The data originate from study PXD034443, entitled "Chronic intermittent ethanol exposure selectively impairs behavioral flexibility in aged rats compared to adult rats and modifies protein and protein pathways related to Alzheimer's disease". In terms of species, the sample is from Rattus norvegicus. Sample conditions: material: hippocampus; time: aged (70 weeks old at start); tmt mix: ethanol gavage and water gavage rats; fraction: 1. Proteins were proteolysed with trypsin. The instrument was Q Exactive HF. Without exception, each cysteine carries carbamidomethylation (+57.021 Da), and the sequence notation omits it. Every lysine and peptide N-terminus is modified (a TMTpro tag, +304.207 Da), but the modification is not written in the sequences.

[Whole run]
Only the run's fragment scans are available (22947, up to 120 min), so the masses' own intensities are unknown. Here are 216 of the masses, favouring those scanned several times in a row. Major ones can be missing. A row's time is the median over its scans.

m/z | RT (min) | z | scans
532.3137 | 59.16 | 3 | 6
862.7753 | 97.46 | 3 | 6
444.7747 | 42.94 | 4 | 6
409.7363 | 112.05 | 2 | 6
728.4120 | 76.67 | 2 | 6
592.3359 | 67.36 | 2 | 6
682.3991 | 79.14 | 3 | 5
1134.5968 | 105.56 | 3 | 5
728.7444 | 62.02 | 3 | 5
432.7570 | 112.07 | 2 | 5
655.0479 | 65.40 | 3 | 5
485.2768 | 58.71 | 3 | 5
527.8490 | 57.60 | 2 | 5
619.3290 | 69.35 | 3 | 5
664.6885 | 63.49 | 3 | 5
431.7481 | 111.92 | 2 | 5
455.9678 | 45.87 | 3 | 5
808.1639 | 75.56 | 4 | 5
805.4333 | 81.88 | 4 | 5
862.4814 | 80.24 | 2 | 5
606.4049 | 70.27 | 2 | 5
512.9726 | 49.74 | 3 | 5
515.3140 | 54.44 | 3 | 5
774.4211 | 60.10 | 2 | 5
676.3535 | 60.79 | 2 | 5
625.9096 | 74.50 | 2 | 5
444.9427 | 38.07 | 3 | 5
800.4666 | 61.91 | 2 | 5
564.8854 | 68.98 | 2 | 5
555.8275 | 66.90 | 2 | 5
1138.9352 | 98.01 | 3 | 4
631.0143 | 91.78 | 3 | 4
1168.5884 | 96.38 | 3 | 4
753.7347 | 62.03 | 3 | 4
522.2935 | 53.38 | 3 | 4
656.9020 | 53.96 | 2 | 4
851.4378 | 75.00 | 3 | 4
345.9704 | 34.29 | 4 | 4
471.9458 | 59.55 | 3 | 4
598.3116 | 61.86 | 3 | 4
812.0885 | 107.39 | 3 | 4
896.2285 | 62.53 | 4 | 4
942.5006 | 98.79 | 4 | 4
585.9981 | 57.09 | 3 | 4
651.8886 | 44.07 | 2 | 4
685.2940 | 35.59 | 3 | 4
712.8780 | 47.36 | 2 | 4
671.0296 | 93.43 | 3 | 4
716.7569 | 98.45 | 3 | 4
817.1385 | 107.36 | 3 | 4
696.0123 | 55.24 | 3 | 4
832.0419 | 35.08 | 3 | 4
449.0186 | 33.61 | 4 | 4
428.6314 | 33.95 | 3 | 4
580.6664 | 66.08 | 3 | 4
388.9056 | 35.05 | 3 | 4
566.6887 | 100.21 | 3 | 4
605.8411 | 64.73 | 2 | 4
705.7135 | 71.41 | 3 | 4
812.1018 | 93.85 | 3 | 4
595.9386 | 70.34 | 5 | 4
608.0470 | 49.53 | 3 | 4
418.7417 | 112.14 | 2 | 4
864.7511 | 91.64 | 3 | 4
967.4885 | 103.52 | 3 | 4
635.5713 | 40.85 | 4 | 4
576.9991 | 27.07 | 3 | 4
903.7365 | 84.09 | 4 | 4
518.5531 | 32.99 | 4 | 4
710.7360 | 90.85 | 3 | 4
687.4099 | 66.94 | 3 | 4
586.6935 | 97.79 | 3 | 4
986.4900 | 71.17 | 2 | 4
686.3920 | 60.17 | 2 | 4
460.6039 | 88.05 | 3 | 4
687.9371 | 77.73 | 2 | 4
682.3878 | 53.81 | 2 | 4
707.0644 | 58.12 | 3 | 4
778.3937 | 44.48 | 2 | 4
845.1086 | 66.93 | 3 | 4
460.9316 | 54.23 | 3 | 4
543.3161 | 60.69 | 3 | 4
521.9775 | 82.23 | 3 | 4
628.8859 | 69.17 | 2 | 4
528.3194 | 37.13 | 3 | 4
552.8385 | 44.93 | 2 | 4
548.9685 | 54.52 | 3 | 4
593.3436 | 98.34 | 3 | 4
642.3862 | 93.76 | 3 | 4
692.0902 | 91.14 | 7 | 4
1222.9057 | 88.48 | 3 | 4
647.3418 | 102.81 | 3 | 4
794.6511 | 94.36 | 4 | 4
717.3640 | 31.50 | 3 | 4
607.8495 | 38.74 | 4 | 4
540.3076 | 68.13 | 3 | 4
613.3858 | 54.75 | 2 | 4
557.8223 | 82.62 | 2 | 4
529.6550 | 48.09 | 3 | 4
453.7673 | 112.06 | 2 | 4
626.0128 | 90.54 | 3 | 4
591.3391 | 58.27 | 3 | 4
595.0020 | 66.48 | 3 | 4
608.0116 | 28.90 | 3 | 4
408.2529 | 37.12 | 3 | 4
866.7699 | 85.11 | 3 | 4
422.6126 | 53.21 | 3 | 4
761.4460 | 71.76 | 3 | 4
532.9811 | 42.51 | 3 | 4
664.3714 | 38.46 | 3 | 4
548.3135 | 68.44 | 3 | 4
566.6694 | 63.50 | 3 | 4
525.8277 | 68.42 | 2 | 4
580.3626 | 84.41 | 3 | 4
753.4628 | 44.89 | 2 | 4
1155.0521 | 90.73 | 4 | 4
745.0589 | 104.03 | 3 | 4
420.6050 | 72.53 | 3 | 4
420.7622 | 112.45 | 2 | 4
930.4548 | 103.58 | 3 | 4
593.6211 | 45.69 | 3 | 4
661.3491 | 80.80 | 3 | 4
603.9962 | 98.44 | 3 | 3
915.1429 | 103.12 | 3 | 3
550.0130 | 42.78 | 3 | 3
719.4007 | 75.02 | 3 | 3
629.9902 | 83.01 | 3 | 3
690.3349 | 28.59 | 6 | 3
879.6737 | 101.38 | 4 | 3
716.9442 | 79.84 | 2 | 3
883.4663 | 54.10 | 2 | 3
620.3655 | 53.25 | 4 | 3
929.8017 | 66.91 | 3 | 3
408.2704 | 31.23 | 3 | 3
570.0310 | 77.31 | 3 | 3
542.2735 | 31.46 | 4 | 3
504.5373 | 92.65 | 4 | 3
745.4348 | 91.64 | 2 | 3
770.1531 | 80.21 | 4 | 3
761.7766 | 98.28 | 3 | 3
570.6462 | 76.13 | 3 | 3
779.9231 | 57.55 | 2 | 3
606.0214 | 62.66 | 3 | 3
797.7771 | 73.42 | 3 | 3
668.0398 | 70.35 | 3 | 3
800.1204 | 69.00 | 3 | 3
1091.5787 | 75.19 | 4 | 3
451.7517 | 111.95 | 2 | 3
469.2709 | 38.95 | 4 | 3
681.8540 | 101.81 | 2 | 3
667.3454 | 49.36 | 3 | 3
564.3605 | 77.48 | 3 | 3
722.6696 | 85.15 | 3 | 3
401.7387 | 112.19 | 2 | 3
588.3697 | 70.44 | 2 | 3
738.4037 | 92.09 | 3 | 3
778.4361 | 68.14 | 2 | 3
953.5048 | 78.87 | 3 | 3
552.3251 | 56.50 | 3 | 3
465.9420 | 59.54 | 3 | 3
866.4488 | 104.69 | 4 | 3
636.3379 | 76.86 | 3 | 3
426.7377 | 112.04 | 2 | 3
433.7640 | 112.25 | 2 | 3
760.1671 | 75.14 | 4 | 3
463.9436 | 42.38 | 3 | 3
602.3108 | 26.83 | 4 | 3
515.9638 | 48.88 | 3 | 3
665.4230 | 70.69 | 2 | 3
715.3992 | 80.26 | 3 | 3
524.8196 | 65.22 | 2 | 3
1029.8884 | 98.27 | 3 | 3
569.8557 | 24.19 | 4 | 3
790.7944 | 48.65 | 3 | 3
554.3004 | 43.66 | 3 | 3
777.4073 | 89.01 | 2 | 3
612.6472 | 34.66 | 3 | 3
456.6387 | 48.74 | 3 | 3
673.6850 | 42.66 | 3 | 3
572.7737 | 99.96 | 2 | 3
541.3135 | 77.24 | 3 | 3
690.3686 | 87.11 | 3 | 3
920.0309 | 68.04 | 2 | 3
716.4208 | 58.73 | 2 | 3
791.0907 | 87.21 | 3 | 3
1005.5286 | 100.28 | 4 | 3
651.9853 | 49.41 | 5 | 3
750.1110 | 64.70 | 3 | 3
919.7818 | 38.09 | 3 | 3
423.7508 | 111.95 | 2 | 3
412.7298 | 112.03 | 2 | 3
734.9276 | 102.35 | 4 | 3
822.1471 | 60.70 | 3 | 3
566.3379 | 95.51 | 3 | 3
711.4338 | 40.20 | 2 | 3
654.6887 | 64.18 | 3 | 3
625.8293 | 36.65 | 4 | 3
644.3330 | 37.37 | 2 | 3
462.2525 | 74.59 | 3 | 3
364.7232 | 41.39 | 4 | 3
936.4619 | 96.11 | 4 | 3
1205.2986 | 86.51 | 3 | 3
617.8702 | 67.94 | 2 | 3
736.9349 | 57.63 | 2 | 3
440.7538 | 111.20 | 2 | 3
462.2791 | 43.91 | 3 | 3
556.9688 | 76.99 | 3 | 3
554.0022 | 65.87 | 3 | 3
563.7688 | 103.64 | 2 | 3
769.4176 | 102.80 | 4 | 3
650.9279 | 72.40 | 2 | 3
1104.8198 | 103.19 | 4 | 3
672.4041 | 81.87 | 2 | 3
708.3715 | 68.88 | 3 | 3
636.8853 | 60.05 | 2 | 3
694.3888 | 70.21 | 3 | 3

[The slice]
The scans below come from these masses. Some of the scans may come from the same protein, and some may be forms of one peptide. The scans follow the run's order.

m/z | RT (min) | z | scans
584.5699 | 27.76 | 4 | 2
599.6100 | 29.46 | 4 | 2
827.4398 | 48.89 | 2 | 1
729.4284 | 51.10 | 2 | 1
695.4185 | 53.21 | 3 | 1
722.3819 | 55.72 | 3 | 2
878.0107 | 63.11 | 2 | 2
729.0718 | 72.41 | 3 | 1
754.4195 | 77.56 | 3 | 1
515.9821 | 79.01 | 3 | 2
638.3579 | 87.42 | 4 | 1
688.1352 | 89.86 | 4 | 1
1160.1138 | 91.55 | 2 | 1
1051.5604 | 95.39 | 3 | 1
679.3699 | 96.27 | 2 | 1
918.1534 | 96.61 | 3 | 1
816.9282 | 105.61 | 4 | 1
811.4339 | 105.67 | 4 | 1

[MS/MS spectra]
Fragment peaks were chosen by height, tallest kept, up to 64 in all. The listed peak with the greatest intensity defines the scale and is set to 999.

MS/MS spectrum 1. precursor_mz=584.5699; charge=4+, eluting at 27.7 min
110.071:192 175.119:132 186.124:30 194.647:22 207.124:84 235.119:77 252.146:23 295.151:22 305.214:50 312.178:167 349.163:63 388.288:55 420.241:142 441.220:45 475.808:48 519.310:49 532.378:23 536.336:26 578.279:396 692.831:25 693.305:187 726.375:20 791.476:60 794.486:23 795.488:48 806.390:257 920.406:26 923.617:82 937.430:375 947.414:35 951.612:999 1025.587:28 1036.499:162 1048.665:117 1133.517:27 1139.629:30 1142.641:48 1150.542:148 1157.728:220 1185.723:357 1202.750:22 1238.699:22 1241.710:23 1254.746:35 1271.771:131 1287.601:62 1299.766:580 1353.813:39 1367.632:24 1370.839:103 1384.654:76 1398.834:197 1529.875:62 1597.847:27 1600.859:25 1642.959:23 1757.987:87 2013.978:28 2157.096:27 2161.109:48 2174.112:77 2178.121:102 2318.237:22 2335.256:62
Assigned peaks: b3 951.612; b6 1299.766; y4 578.279; y7 937.430; b5 1185.723; y6 806.390; a5 1157.728; b7 1398.834; imm(H) 110.071; y5 693.305; y2 312.178; y8 1036.499; y9 1150.542; b1 420.241; y1 175.119; a6 1271.771; b4 1048.665; a7 1370.839; b10 1757.987; int. PH-CO 207.124; a3 923.617; int. PH 235.119; y11 1384.654; int. PHN 349.163; b8 1529.875; y10 1287.601; parent 2335.256; intact tag 305.214; b2 519.310; y3 441.220; y9-NH3 1133.517; y7-NH3 920.406; y11^2 692.831; y11-NH3 1367.632; int. VK 532.378; b9 1642.959; y2-NH3 295.151
Proposed peptides: {"DVKPHNVMIDHEHR": "99%"}
From: Casein kinase II subunit alpha (Csnk2a1, P19139)

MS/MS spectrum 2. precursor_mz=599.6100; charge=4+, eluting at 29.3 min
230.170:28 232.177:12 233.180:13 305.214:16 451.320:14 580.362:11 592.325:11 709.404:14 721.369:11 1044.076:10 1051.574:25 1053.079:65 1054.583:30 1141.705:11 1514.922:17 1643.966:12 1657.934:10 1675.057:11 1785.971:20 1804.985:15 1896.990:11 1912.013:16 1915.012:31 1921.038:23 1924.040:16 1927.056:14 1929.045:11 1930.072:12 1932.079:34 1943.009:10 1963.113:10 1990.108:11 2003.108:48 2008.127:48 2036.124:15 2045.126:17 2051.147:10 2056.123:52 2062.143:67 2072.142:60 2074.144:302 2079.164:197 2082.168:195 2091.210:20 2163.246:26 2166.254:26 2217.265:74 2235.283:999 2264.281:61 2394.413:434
Assigned peaks: intact tag 305.214; y1 451.320; y3 709.404; b4 721.369; b3 592.325; y4 1141.705; y6 1675.057; y2 580.362
Proposed peptides: {"SAEETKKEEK": "90%"}
From: Heterochromatin protein 1-binding protein 3 (Hp1bp3, Q6P747)

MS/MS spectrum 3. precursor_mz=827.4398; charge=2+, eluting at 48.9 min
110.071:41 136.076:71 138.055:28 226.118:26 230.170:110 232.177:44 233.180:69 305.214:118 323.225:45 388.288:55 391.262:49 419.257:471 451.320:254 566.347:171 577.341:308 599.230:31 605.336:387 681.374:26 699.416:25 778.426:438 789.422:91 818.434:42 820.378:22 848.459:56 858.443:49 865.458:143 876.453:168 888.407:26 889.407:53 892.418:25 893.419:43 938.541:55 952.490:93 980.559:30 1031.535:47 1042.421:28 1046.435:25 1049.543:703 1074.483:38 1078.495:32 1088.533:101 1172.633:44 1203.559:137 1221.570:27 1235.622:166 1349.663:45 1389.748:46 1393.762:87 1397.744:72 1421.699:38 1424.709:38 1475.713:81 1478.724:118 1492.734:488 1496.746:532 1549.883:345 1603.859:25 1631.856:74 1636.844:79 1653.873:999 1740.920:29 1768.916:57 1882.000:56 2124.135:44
Assigned peaks: parent 1653.873; y7 1049.543; b1 419.257; y4 778.426; b2 605.336; a2 577.341; y1 451.320; y2 566.347; b5 876.453; y8 1235.622; y5 865.458; b8 1203.559; intact tag 305.214; b7 1088.533; y6 952.490; b4 789.422; a5 848.459; b5-H2O 858.443; a1 391.262; y7-H2O 1031.535; parent-H2O^2 818.434; int. PSSPDD 599.230; y3 681.374
Proposed peptides: {"NWPSSPDDK": "99%"}
From: PDZ and LIM domain protein 4 (Pdlim4, M0R4H5)

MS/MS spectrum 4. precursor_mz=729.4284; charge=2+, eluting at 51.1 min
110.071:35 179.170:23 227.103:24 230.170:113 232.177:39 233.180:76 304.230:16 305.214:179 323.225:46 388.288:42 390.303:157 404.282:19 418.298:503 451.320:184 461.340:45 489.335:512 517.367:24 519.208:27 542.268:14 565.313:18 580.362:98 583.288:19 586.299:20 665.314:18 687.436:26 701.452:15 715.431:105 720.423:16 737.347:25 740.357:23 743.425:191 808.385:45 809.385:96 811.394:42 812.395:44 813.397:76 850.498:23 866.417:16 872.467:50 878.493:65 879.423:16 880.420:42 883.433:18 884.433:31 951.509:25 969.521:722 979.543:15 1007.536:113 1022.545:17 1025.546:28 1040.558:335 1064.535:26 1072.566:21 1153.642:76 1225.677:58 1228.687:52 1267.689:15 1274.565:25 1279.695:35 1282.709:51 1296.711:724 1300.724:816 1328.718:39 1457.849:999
Assigned peaks: parent 1457.849; y5 969.521; b2 489.335; b1 418.298; y6 1040.558; y3 743.425; y1 451.320; intact tag 305.214; a1 390.303; b6 1007.536; b4 715.431; y2 580.362; b5 878.493; y4 872.467; a2 461.340; int. PEYE 519.208; a4 687.436; y5-H2O 951.509; int. PE 227.103; a5 850.498; y6-H2O 1022.545; parent-H2O^2 720.423; a6 979.543
Proposed peptides: {"LAPEYEK": "99%"}
From: Protein disulfide-isomerase A4 (Pdia4, P38659)

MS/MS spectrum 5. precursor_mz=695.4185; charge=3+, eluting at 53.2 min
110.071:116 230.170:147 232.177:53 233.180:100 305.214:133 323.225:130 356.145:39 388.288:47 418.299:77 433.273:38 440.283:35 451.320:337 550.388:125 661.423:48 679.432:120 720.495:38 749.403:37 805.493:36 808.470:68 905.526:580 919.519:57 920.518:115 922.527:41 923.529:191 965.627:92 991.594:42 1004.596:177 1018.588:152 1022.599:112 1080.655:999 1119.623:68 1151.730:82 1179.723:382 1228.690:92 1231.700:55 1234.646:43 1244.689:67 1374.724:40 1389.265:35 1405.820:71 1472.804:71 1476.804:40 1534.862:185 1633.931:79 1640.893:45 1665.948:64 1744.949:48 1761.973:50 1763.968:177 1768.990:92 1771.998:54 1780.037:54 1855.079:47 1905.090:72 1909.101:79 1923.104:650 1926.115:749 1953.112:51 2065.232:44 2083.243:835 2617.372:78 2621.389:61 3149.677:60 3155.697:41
Assigned peaks: b4 1080.655; y5 905.526; b5 1179.723; y1 451.320; b8 1534.862; y6 1004.596; intact tag 305.214; y2 550.388; y3 679.432; b3 965.627; a5 1151.730; b9 1633.931; b1 418.299; b7 1405.820; y7 1119.623; y4 808.470; y3-H2O 661.423; y8 1234.646; int. PEE 356.145
Proposed peptides: {"LKDDVPEEVK": "99%"}
From: Mitochondrial tRNA methylthiotransferase CDK5RAP1 (Cdk5rap1, Q9JLH6)

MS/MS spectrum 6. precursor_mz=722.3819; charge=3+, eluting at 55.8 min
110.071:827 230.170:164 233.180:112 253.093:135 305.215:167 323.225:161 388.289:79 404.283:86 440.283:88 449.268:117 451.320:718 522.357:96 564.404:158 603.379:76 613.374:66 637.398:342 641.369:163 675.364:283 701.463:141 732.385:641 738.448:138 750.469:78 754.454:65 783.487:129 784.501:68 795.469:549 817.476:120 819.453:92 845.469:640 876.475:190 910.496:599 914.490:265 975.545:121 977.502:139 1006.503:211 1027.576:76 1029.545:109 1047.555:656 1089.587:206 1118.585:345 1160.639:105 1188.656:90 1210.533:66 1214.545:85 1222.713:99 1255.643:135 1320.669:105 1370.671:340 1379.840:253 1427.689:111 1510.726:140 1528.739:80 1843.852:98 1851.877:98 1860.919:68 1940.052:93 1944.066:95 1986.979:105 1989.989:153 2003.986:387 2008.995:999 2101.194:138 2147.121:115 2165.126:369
Assigned peaks: imm(H) 110.071; y1 451.320; y6 1047.555; b5 732.385; b6 845.469; y5 910.496; y4 795.469; parent 2165.126; b8 1118.585; y2 637.398; b10 1370.671; b4 675.364; intact tag 305.215; b12-H2O 1510.726; y3 738.448; b9 1255.643; int. HD 253.093; a6 817.476; b2 449.268; b11 1427.689; y6-H2O 1029.545; y8 1320.669; y7 1160.639; b12 1528.739
Proposed peptides: {"SGPEGLCIHDGTWK": "99%"}
From: Saccharopine dehydrogenase-like oxidoreductase (Sccpdh, Q6AY30)

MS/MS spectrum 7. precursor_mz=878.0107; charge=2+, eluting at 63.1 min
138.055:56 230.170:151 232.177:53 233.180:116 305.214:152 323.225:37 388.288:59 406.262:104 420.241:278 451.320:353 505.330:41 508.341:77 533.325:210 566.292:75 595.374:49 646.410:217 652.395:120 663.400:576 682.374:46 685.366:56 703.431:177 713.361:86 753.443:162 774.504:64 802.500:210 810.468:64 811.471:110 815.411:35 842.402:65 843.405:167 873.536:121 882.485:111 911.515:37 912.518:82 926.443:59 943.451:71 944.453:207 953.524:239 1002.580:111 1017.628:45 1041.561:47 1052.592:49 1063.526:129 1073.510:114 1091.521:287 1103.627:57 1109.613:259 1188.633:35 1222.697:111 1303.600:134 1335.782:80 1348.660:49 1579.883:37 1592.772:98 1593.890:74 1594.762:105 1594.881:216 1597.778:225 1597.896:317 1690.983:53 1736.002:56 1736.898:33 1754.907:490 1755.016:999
Assigned peaks: parent 1755.016; y1 451.320; b1 420.241; y9 1109.613; y7 953.524; b3 646.410; b2 533.325; b5 802.500; b4 703.431; y5 753.443; intact tag 305.214; b6 873.536; y4 652.395; b7 1002.580; y10 1222.697; y6 882.485; y11 1335.782; y2 508.341; a5 774.504; b8 1103.627; y3 595.374; y8 1052.592; a2 505.330
Proposed peptides: {"DIIGVAETGSGK": "99%"}
From: Probable ATP-dependent RNA helicase DDX23 (Ddx23, A6KC96)

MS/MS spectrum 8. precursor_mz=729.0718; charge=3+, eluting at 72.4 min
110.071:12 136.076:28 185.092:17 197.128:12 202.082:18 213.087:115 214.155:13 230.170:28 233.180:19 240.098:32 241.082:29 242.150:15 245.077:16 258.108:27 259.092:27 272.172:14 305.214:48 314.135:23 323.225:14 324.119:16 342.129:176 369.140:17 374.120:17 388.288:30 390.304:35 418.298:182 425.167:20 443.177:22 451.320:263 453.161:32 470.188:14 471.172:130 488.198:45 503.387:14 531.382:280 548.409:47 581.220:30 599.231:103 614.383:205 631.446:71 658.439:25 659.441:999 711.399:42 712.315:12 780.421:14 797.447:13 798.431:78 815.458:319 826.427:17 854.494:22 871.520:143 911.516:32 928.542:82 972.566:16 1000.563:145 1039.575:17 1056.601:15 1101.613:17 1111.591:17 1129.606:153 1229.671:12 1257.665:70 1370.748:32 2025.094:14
Assigned peaks: b3 659.441; y4 815.458; b2 531.382; y1 451.320; y2 614.383; b1 418.298; int. PDE 342.129; b7 1129.606; b6 1000.563; b5 871.520; int. PDEE 471.172; int. PD 213.087; int. PDEEQ 599.231; y5 928.542; y4-NH3 798.431; a3 631.446; b8 1257.665; intact tag 305.214; y3-NH3 711.399; a1 390.304; y5-NH3 911.516; b9 1370.748; int. EQ-H2O 240.098; int. EE-H2O 241.082; imm(Y) 136.076; int. EQ 258.108; int. EE 259.092; b5-NH3 854.494; int. SN 202.082; y6-NH3 1039.575; int. DEE 374.120; int. PD-CO 185.092; a7 1101.613; b7-H2O 1111.591; int. PDE-H2O 324.119; a6 972.566; int. DE 245.077; int. LQ 242.150; y6 1056.601; a2 503.387; int. QPDE 470.188; int. LQ-CO 214.155; y4-H2O 797.447; int. PDEEQL 712.315; a8 1229.671
Proposed peptides: {"LLQPDEEQLSNYK": "99%"}
From: Junctophilin (Jph3, D3ZWH2)

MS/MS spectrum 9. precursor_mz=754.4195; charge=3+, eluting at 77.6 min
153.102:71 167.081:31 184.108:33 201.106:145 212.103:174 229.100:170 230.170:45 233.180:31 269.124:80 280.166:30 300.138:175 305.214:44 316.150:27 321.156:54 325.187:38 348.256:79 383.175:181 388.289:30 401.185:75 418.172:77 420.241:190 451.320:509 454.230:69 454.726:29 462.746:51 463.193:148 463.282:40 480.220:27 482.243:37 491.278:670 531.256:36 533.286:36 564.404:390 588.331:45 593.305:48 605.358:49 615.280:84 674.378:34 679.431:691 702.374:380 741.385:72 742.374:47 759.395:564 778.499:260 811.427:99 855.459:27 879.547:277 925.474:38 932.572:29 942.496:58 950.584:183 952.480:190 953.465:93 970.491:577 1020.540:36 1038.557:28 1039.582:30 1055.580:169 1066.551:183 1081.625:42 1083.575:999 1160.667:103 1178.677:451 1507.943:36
Assigned peaks: b8 1083.575; y3 679.431; b2 491.278; b7 970.491; b5 759.395; y1 451.320; y8 1178.677; y2 564.404; b4 702.374; y5 879.547; y4 778.499; b7-H2O 952.480; b1 420.241; b8-NH3 1066.551; y6 950.584; int. PMA 300.138; int. PN 212.103; int. PM 229.100; a8 1055.580; int. PM-CO 201.106; y8-H2O 1160.667; b7-NH3 953.465; int. PMATVD 615.280; int. PNG 269.124; int. PMAT 401.185; b5-H2O 741.385; a7 942.496; int. PNGPNL 593.305; b5-NH3 742.374; b3 588.331; intact tag 305.214; y7 1081.625; a2 463.282; int. PNL 325.187; a4 674.378; int. PN-CO 184.108; y6-H2O 932.572; int. PNGPN 480.220; int. TVD 316.150
Proposed peptides: {"DAPNGPNLPMATVDIK": "99%"}
From: Actin nucleation-promoting factor WASL (Wasl, O08816)

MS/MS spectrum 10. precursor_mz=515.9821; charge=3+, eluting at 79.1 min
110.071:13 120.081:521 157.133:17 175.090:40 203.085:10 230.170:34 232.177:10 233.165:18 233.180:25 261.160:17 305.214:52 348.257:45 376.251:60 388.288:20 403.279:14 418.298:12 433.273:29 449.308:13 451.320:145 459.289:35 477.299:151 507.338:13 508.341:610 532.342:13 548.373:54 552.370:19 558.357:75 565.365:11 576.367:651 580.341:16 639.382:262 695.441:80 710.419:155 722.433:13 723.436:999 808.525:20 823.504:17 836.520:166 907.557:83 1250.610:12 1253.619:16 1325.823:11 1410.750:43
Assigned peaks: b4 723.436; b3 576.367; y2 508.341; imm(F) 120.081; y3 639.382; b5 836.520; y4 710.419; b2 477.299; y1 451.320; b6 907.557; a4 695.441; b3-H2O 558.357; b1 376.251; a3 548.373; intact tag 305.214; a1 348.257; int. AM-CO 175.090; b2-H2O 459.289; a5 808.525; int. FL-CO 233.165; int. FL 261.160; y5 823.504; a2 449.308; int. AM 203.085
Proposed peptides: {"ATVFLAMGK": "99%"}
From: DnaJ homolog subfamily C member 3 (Dnajc3, Q9R0T3)

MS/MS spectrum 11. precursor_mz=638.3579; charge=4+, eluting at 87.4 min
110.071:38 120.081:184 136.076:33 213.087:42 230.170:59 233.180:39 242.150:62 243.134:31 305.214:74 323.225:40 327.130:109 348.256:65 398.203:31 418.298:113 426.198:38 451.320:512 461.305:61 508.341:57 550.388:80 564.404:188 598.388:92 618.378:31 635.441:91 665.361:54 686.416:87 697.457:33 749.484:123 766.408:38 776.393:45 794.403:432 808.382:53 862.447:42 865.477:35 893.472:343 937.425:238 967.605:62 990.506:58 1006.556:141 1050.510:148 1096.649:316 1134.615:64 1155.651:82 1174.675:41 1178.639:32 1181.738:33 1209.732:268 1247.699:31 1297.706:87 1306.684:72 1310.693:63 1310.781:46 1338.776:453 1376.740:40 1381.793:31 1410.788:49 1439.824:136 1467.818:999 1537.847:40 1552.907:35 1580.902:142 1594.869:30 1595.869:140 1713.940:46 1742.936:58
Assigned peaks: y1 451.320; b4 794.403; b5 893.472; y2 564.404; b6 1006.556; y4 749.484; b1 418.298; int. PDN 327.130; y3 635.441; intact tag 305.214; b7 1134.615; b3 665.361; b4-H2O 776.393; y8 1174.675; b9 1376.740; a4 766.408; int. PDNV 426.198; a5 865.477; b8 1247.699
Proposed peptides: {"ICSEVLQLEPDNVNALK": "99%"}
From: DnaJ homolog subfamily C member 3 (Dnajc3, Q9R0T3)

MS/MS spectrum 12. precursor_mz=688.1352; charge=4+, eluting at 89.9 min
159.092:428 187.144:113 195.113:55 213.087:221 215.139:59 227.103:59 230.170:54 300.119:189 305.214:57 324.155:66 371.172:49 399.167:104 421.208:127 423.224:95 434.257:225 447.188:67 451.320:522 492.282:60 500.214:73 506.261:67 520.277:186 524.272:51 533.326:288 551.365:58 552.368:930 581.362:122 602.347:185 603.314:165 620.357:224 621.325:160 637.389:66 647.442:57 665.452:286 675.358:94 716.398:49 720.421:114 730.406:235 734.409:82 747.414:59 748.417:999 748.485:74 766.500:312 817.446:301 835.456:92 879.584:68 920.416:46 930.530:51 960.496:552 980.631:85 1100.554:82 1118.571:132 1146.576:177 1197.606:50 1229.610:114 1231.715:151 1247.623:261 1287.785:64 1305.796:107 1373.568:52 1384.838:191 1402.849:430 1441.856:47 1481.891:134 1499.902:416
Assigned peaks: b4 748.417; y2 552.368; b6 960.496; y1 451.320; y10 1402.849; imm(W) 159.092; y11 1499.902; y4 766.500; b2 533.326; y3 665.452; b8 1247.623; b4-H2O 730.406; b1 434.257; b3 620.357; int. PD 213.087; y10-H2O 1384.838; int. PPPEV 520.277; b3-H2O 602.347; b7 1146.576; int. PPPEVT 621.325; y11-H2O 1481.891; int. PPPE 421.208; a4 720.421; b8-H2O 1229.610; int. TL-CO 187.144; y9 1305.796; int. PDW 399.167; int. PPEV 423.224; y6 980.631; y4-H2O 748.485; int. PDWT 500.214; y5 879.584; int. PPE 324.155; y9-H2O 1287.785; int. PE 227.103; int. TL 215.139; y3-H2O 647.442; intact tag 305.214; int. PP 195.113; int. PPEVT 524.272
Proposed peptides: {"EVSQPDWTPPPEVTLTLTK picked at isotope +3": "99%"}
From: Protein disulfide-isomerase A4 (Pdia4, P38659)

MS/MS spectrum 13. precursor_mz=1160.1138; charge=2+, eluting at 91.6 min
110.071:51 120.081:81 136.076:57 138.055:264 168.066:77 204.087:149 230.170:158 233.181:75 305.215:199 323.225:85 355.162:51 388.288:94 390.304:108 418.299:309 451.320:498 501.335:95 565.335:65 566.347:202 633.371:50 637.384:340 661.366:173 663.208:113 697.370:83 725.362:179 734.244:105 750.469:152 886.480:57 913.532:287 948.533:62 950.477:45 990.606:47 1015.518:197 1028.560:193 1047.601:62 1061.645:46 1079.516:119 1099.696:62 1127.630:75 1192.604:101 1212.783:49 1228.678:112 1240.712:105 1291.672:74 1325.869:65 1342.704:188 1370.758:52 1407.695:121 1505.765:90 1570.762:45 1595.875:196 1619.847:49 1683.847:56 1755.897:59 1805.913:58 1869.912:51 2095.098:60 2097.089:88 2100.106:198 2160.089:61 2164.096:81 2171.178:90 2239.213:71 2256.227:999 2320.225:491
Assigned peaks: y1 451.320; y3 637.384; b1 418.299; y5 913.532; y2 566.347; intact tag 305.215; b6-CH4SO 1015.518; y6 1028.560; b9-CH4SO 1342.704; b3 725.362; b3-CH4SO 661.366; y4 750.469; b6 1079.516; a1 390.304; y8 1240.712; b7 1192.604; b2-CH4SO 501.335; b10-CH4SO 1505.765; a3 697.370; y7 1127.630; b8 1291.672; b2 565.335; imm(Y) 136.076; b5-CH4SO 886.480; int. PQE 355.162; b5 950.477
Proposed peptides: {"LM(ox)CPQEIVDYIADK": "99%"}
From: Acyl carrier protein (Ndufab1, A6I8V9)

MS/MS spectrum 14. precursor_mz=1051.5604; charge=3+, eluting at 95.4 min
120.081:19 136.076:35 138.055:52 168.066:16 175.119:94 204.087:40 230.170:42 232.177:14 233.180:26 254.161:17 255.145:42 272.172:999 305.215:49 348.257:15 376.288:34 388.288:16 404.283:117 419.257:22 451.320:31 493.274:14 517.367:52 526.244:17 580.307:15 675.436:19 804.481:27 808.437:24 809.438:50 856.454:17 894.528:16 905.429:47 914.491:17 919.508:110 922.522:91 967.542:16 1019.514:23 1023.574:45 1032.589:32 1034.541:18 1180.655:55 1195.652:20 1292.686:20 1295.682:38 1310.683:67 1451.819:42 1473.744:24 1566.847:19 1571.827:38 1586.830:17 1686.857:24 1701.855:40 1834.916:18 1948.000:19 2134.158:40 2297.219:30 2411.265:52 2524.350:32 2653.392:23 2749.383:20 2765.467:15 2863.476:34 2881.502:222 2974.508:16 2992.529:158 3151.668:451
Assigned peaks: y2 272.172; b19 2881.502; b1 404.283; b6 919.508; y1 175.119; b9 1310.683; b15 2411.265; b2 517.367; intact tag 305.215; y9 1451.819; y2-NH3 255.145; b12 1701.855; b13 2134.158; imm(Y) 136.076; b19-H2O 2863.476; a1 376.288; b7 1032.589; b16 2524.350; b14 2297.219; b5 804.481; b10 1473.744; y8 1019.514; b17 2653.392; y20 2749.383; b8 1195.652; y10 1566.847; b4 675.436; b11 1586.830; y2-H2O 254.161; y7 856.454
Proposed peptides: {"VLGTEDLYDYIDKYNIELDPR": "99%"}
From: Casein kinase II subunit alpha (Csnk2a1, P19139)

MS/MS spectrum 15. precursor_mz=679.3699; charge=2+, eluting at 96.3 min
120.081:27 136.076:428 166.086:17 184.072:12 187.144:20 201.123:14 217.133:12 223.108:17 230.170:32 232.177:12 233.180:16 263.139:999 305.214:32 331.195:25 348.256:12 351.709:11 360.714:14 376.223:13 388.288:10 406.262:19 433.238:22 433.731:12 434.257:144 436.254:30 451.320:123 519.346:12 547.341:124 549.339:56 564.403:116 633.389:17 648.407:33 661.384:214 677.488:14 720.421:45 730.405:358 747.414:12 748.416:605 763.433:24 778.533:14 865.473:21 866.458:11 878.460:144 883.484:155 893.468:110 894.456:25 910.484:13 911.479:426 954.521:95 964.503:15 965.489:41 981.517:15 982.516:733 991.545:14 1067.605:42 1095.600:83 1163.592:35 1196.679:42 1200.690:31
Assigned peaks: y2 263.139; b6 982.516; b4 748.416; imm(Y) 136.076; b5 911.479; b4-H2O 730.405; b3 661.384; a5 883.484; b1 434.257; b2 547.341; b5-H2O 893.468; a6 954.521; b7 1095.600; a4 720.421; a7 1067.605; b6-NH3 965.489; intact tag 305.214; imm(F) 120.081; b5-NH3 894.456; a1 406.262; y1 166.086; a3 633.389; b6-H2O 964.503; y3 376.223; a2 519.346
Proposed peptides: {"ELNSYAIPF": "99%"}
From: Saccharopine dehydrogenase-like oxidoreductase (Sccpdh, Q6AY30)

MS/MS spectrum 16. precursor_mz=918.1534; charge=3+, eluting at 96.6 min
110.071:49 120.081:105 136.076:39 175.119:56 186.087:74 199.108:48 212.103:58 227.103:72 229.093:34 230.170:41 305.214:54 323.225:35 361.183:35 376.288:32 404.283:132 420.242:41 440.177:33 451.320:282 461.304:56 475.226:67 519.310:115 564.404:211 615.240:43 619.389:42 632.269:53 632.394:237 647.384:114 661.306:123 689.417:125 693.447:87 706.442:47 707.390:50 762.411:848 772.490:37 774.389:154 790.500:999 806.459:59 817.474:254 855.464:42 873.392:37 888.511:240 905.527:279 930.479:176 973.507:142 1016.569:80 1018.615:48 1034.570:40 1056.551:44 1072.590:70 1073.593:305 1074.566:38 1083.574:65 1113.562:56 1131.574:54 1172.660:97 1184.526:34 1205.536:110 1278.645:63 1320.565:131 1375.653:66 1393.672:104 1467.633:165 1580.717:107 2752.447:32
Assigned peaks: y4 790.500; b4 762.411; y1 451.320; y5 905.527; y2 564.404; b6 973.507; b1 404.283; b3 647.384; imm(F) 120.081; b10 1393.672; y3 693.447; int. PE 227.103; b10-H2O 1375.653; b9 1278.645; int. PN 212.103; b8-H2O 1113.562; b2 461.304; b8 1131.574; intact tag 305.214; int. PNTGFD 632.269; y6 1018.615; int. PE-CO 199.108; b7-H2O 1056.551; a3 619.389; y4-H2O 772.490; int. NN 229.093; a1 376.288; parent 2752.447
Proposed peptides: {"VGWDPNTGFDLNNLDPELK": "99%"}
From: Actin nucleation-promoting factor WASL (Wasl, O08816)

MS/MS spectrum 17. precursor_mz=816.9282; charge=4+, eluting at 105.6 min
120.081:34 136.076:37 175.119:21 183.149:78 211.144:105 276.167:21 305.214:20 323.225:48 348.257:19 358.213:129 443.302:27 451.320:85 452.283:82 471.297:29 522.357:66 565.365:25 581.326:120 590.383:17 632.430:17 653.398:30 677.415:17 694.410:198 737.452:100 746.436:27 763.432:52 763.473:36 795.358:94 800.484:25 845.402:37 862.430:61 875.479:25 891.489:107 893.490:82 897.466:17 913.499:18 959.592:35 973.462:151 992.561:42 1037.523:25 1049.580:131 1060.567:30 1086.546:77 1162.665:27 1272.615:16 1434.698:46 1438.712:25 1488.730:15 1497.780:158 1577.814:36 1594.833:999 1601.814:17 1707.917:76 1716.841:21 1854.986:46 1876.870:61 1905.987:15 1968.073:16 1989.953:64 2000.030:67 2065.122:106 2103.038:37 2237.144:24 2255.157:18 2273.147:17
Assigned peaks: no assignments
Proposed peptides: not identified

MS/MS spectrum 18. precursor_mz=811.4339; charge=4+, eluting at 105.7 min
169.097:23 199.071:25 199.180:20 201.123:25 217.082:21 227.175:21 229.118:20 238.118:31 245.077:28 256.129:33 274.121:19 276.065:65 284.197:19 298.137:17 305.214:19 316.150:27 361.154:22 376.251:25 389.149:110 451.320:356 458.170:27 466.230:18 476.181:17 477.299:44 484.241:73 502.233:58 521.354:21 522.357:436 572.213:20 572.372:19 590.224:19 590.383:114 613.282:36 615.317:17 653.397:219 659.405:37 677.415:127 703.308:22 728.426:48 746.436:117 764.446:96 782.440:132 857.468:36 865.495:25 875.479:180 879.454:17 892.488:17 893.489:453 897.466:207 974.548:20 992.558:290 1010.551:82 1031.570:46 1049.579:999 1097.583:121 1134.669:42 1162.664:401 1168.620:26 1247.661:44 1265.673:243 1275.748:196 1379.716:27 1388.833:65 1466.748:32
Assigned peaks: b8 1049.579; b6 893.489; y2 522.357; b9 1162.664; y1 451.320; b7 992.558; y9 1265.673; y3 653.397; y5 897.466; b10 1275.748; b6-H2O 875.479; y4 782.440; b4 677.415; y7 1097.583; b5-H2O 746.436; b3 590.383; int. ICD 389.149; b5 764.446; y6 1010.551; int. PASLD 484.241; b11 1388.833; int. CD 276.065; int. IICD 502.233; b8-H2O 1031.570; y9-H2O 1247.661; b2 477.299; a9 1134.669; b4-H2O 659.405; int. PASLDE 613.282; int. PAS 256.129; y11 1466.748; int. PAS-H2O 238.118; int. DE 245.077; y10 1379.716; int. SEV 316.150; y8 1168.620; int. LS 201.123; a6 865.495; b1 376.251; int. SE-H2O 199.071; int. PA 169.097; int. SE 217.082; int. II 227.175; int. EV 229.118; b7-H2O 974.548; int. II-CO 199.180; intact tag 305.214; int. GII 284.197; int. IC 274.121; b3-H2O 572.372; int. CDIS 476.181; int. SEV-H2O 298.137; y5-H2O 879.454
Proposed peptides: {"ATLSSEVGIIICDISNPASLDEMAK": "99%"}
From: Saccharopine dehydrogenase-like oxidoreductase (Sccpdh, Q6AY30)

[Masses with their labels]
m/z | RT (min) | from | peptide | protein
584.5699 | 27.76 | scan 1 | DVKPHNVMIDHEHR | Csnk2a1
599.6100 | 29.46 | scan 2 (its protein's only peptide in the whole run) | SAEETKKEEK | Hp1bp3 (rests on one peptide)
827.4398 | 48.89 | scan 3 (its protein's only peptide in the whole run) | NWPSSPDDK | Pdlim4 (rests on one peptide)
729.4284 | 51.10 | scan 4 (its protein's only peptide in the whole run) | LAPEYEK | Pdia4 (rests on one peptide)
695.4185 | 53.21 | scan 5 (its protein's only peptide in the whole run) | LKDDVPEEVK | Cdk5rap1 (rests on one peptide)
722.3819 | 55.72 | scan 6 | SGPEGLCIHDGTWK | Sccpdh
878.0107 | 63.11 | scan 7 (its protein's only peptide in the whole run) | DIIGVAETGSGK | Ddx23 (rests on one peptide)
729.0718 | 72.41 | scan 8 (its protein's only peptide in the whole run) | LLQPDEEQLSNYK | Jph3 (rests on one peptide)
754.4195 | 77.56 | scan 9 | DAPNGPNLPMATVDIK | Wasl
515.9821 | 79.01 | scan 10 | ATVFLAMGK | Dnajc3
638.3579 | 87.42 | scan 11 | ICSEVLQLEPDNVNALK | Dnajc3
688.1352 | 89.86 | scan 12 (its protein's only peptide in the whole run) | EVSQPDWTPPPEVTLTLTK picked at isotope +3 | Pdia4 (rests on one peptide)
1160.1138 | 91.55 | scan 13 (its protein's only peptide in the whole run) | LM(ox)CPQEIVDYIADK | Ndufab1 (rests on one peptide)
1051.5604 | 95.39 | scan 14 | VLGTEDLYDYIDKYNIELDPR | Csnk2a1
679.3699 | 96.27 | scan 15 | ELNSYAIPF | Sccpdh
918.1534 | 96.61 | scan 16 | VGWDPNTGFDLNNLDPELK | Wasl
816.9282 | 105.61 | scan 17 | unassigned | -
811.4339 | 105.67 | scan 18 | ATLSSEVGIIICDISNPASLDEMAK | Sccpdh

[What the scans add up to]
- Scans 1 and 14: 2 peptides of Casein kinase II subunit alpha (Csnk2a1, P19139). These scans cover residues 156-169 and 248-268 of its 391 residues.
- Scans 4 and 12: 2 peptides of Protein disulfide-isomerase A4 (Pdia4, P38659). These scans cover residues 164-182 and 210-216 of its 643 residues.
- Scans 6, 15 and 18: 3 peptides of Saccharopine dehydrogenase-like oxidoreductase (Sccpdh, Q6AY30). These scans cover residues 66-90, 185-198 and 240-248 of its 429 residues.
- Scans 9 and 16: 2 peptides of Actin nucleation-promoting factor WASL (Wasl, O08816). These scans cover residues 147-162 and 212-230 of its 501 residues.
- Scans 10 and 11: 2 peptides of DnaJ homolog subfamily C member 3 (Dnajc3, Q9R0T3). These scans cover residues 78-86 and 328-344 of its 504 residues.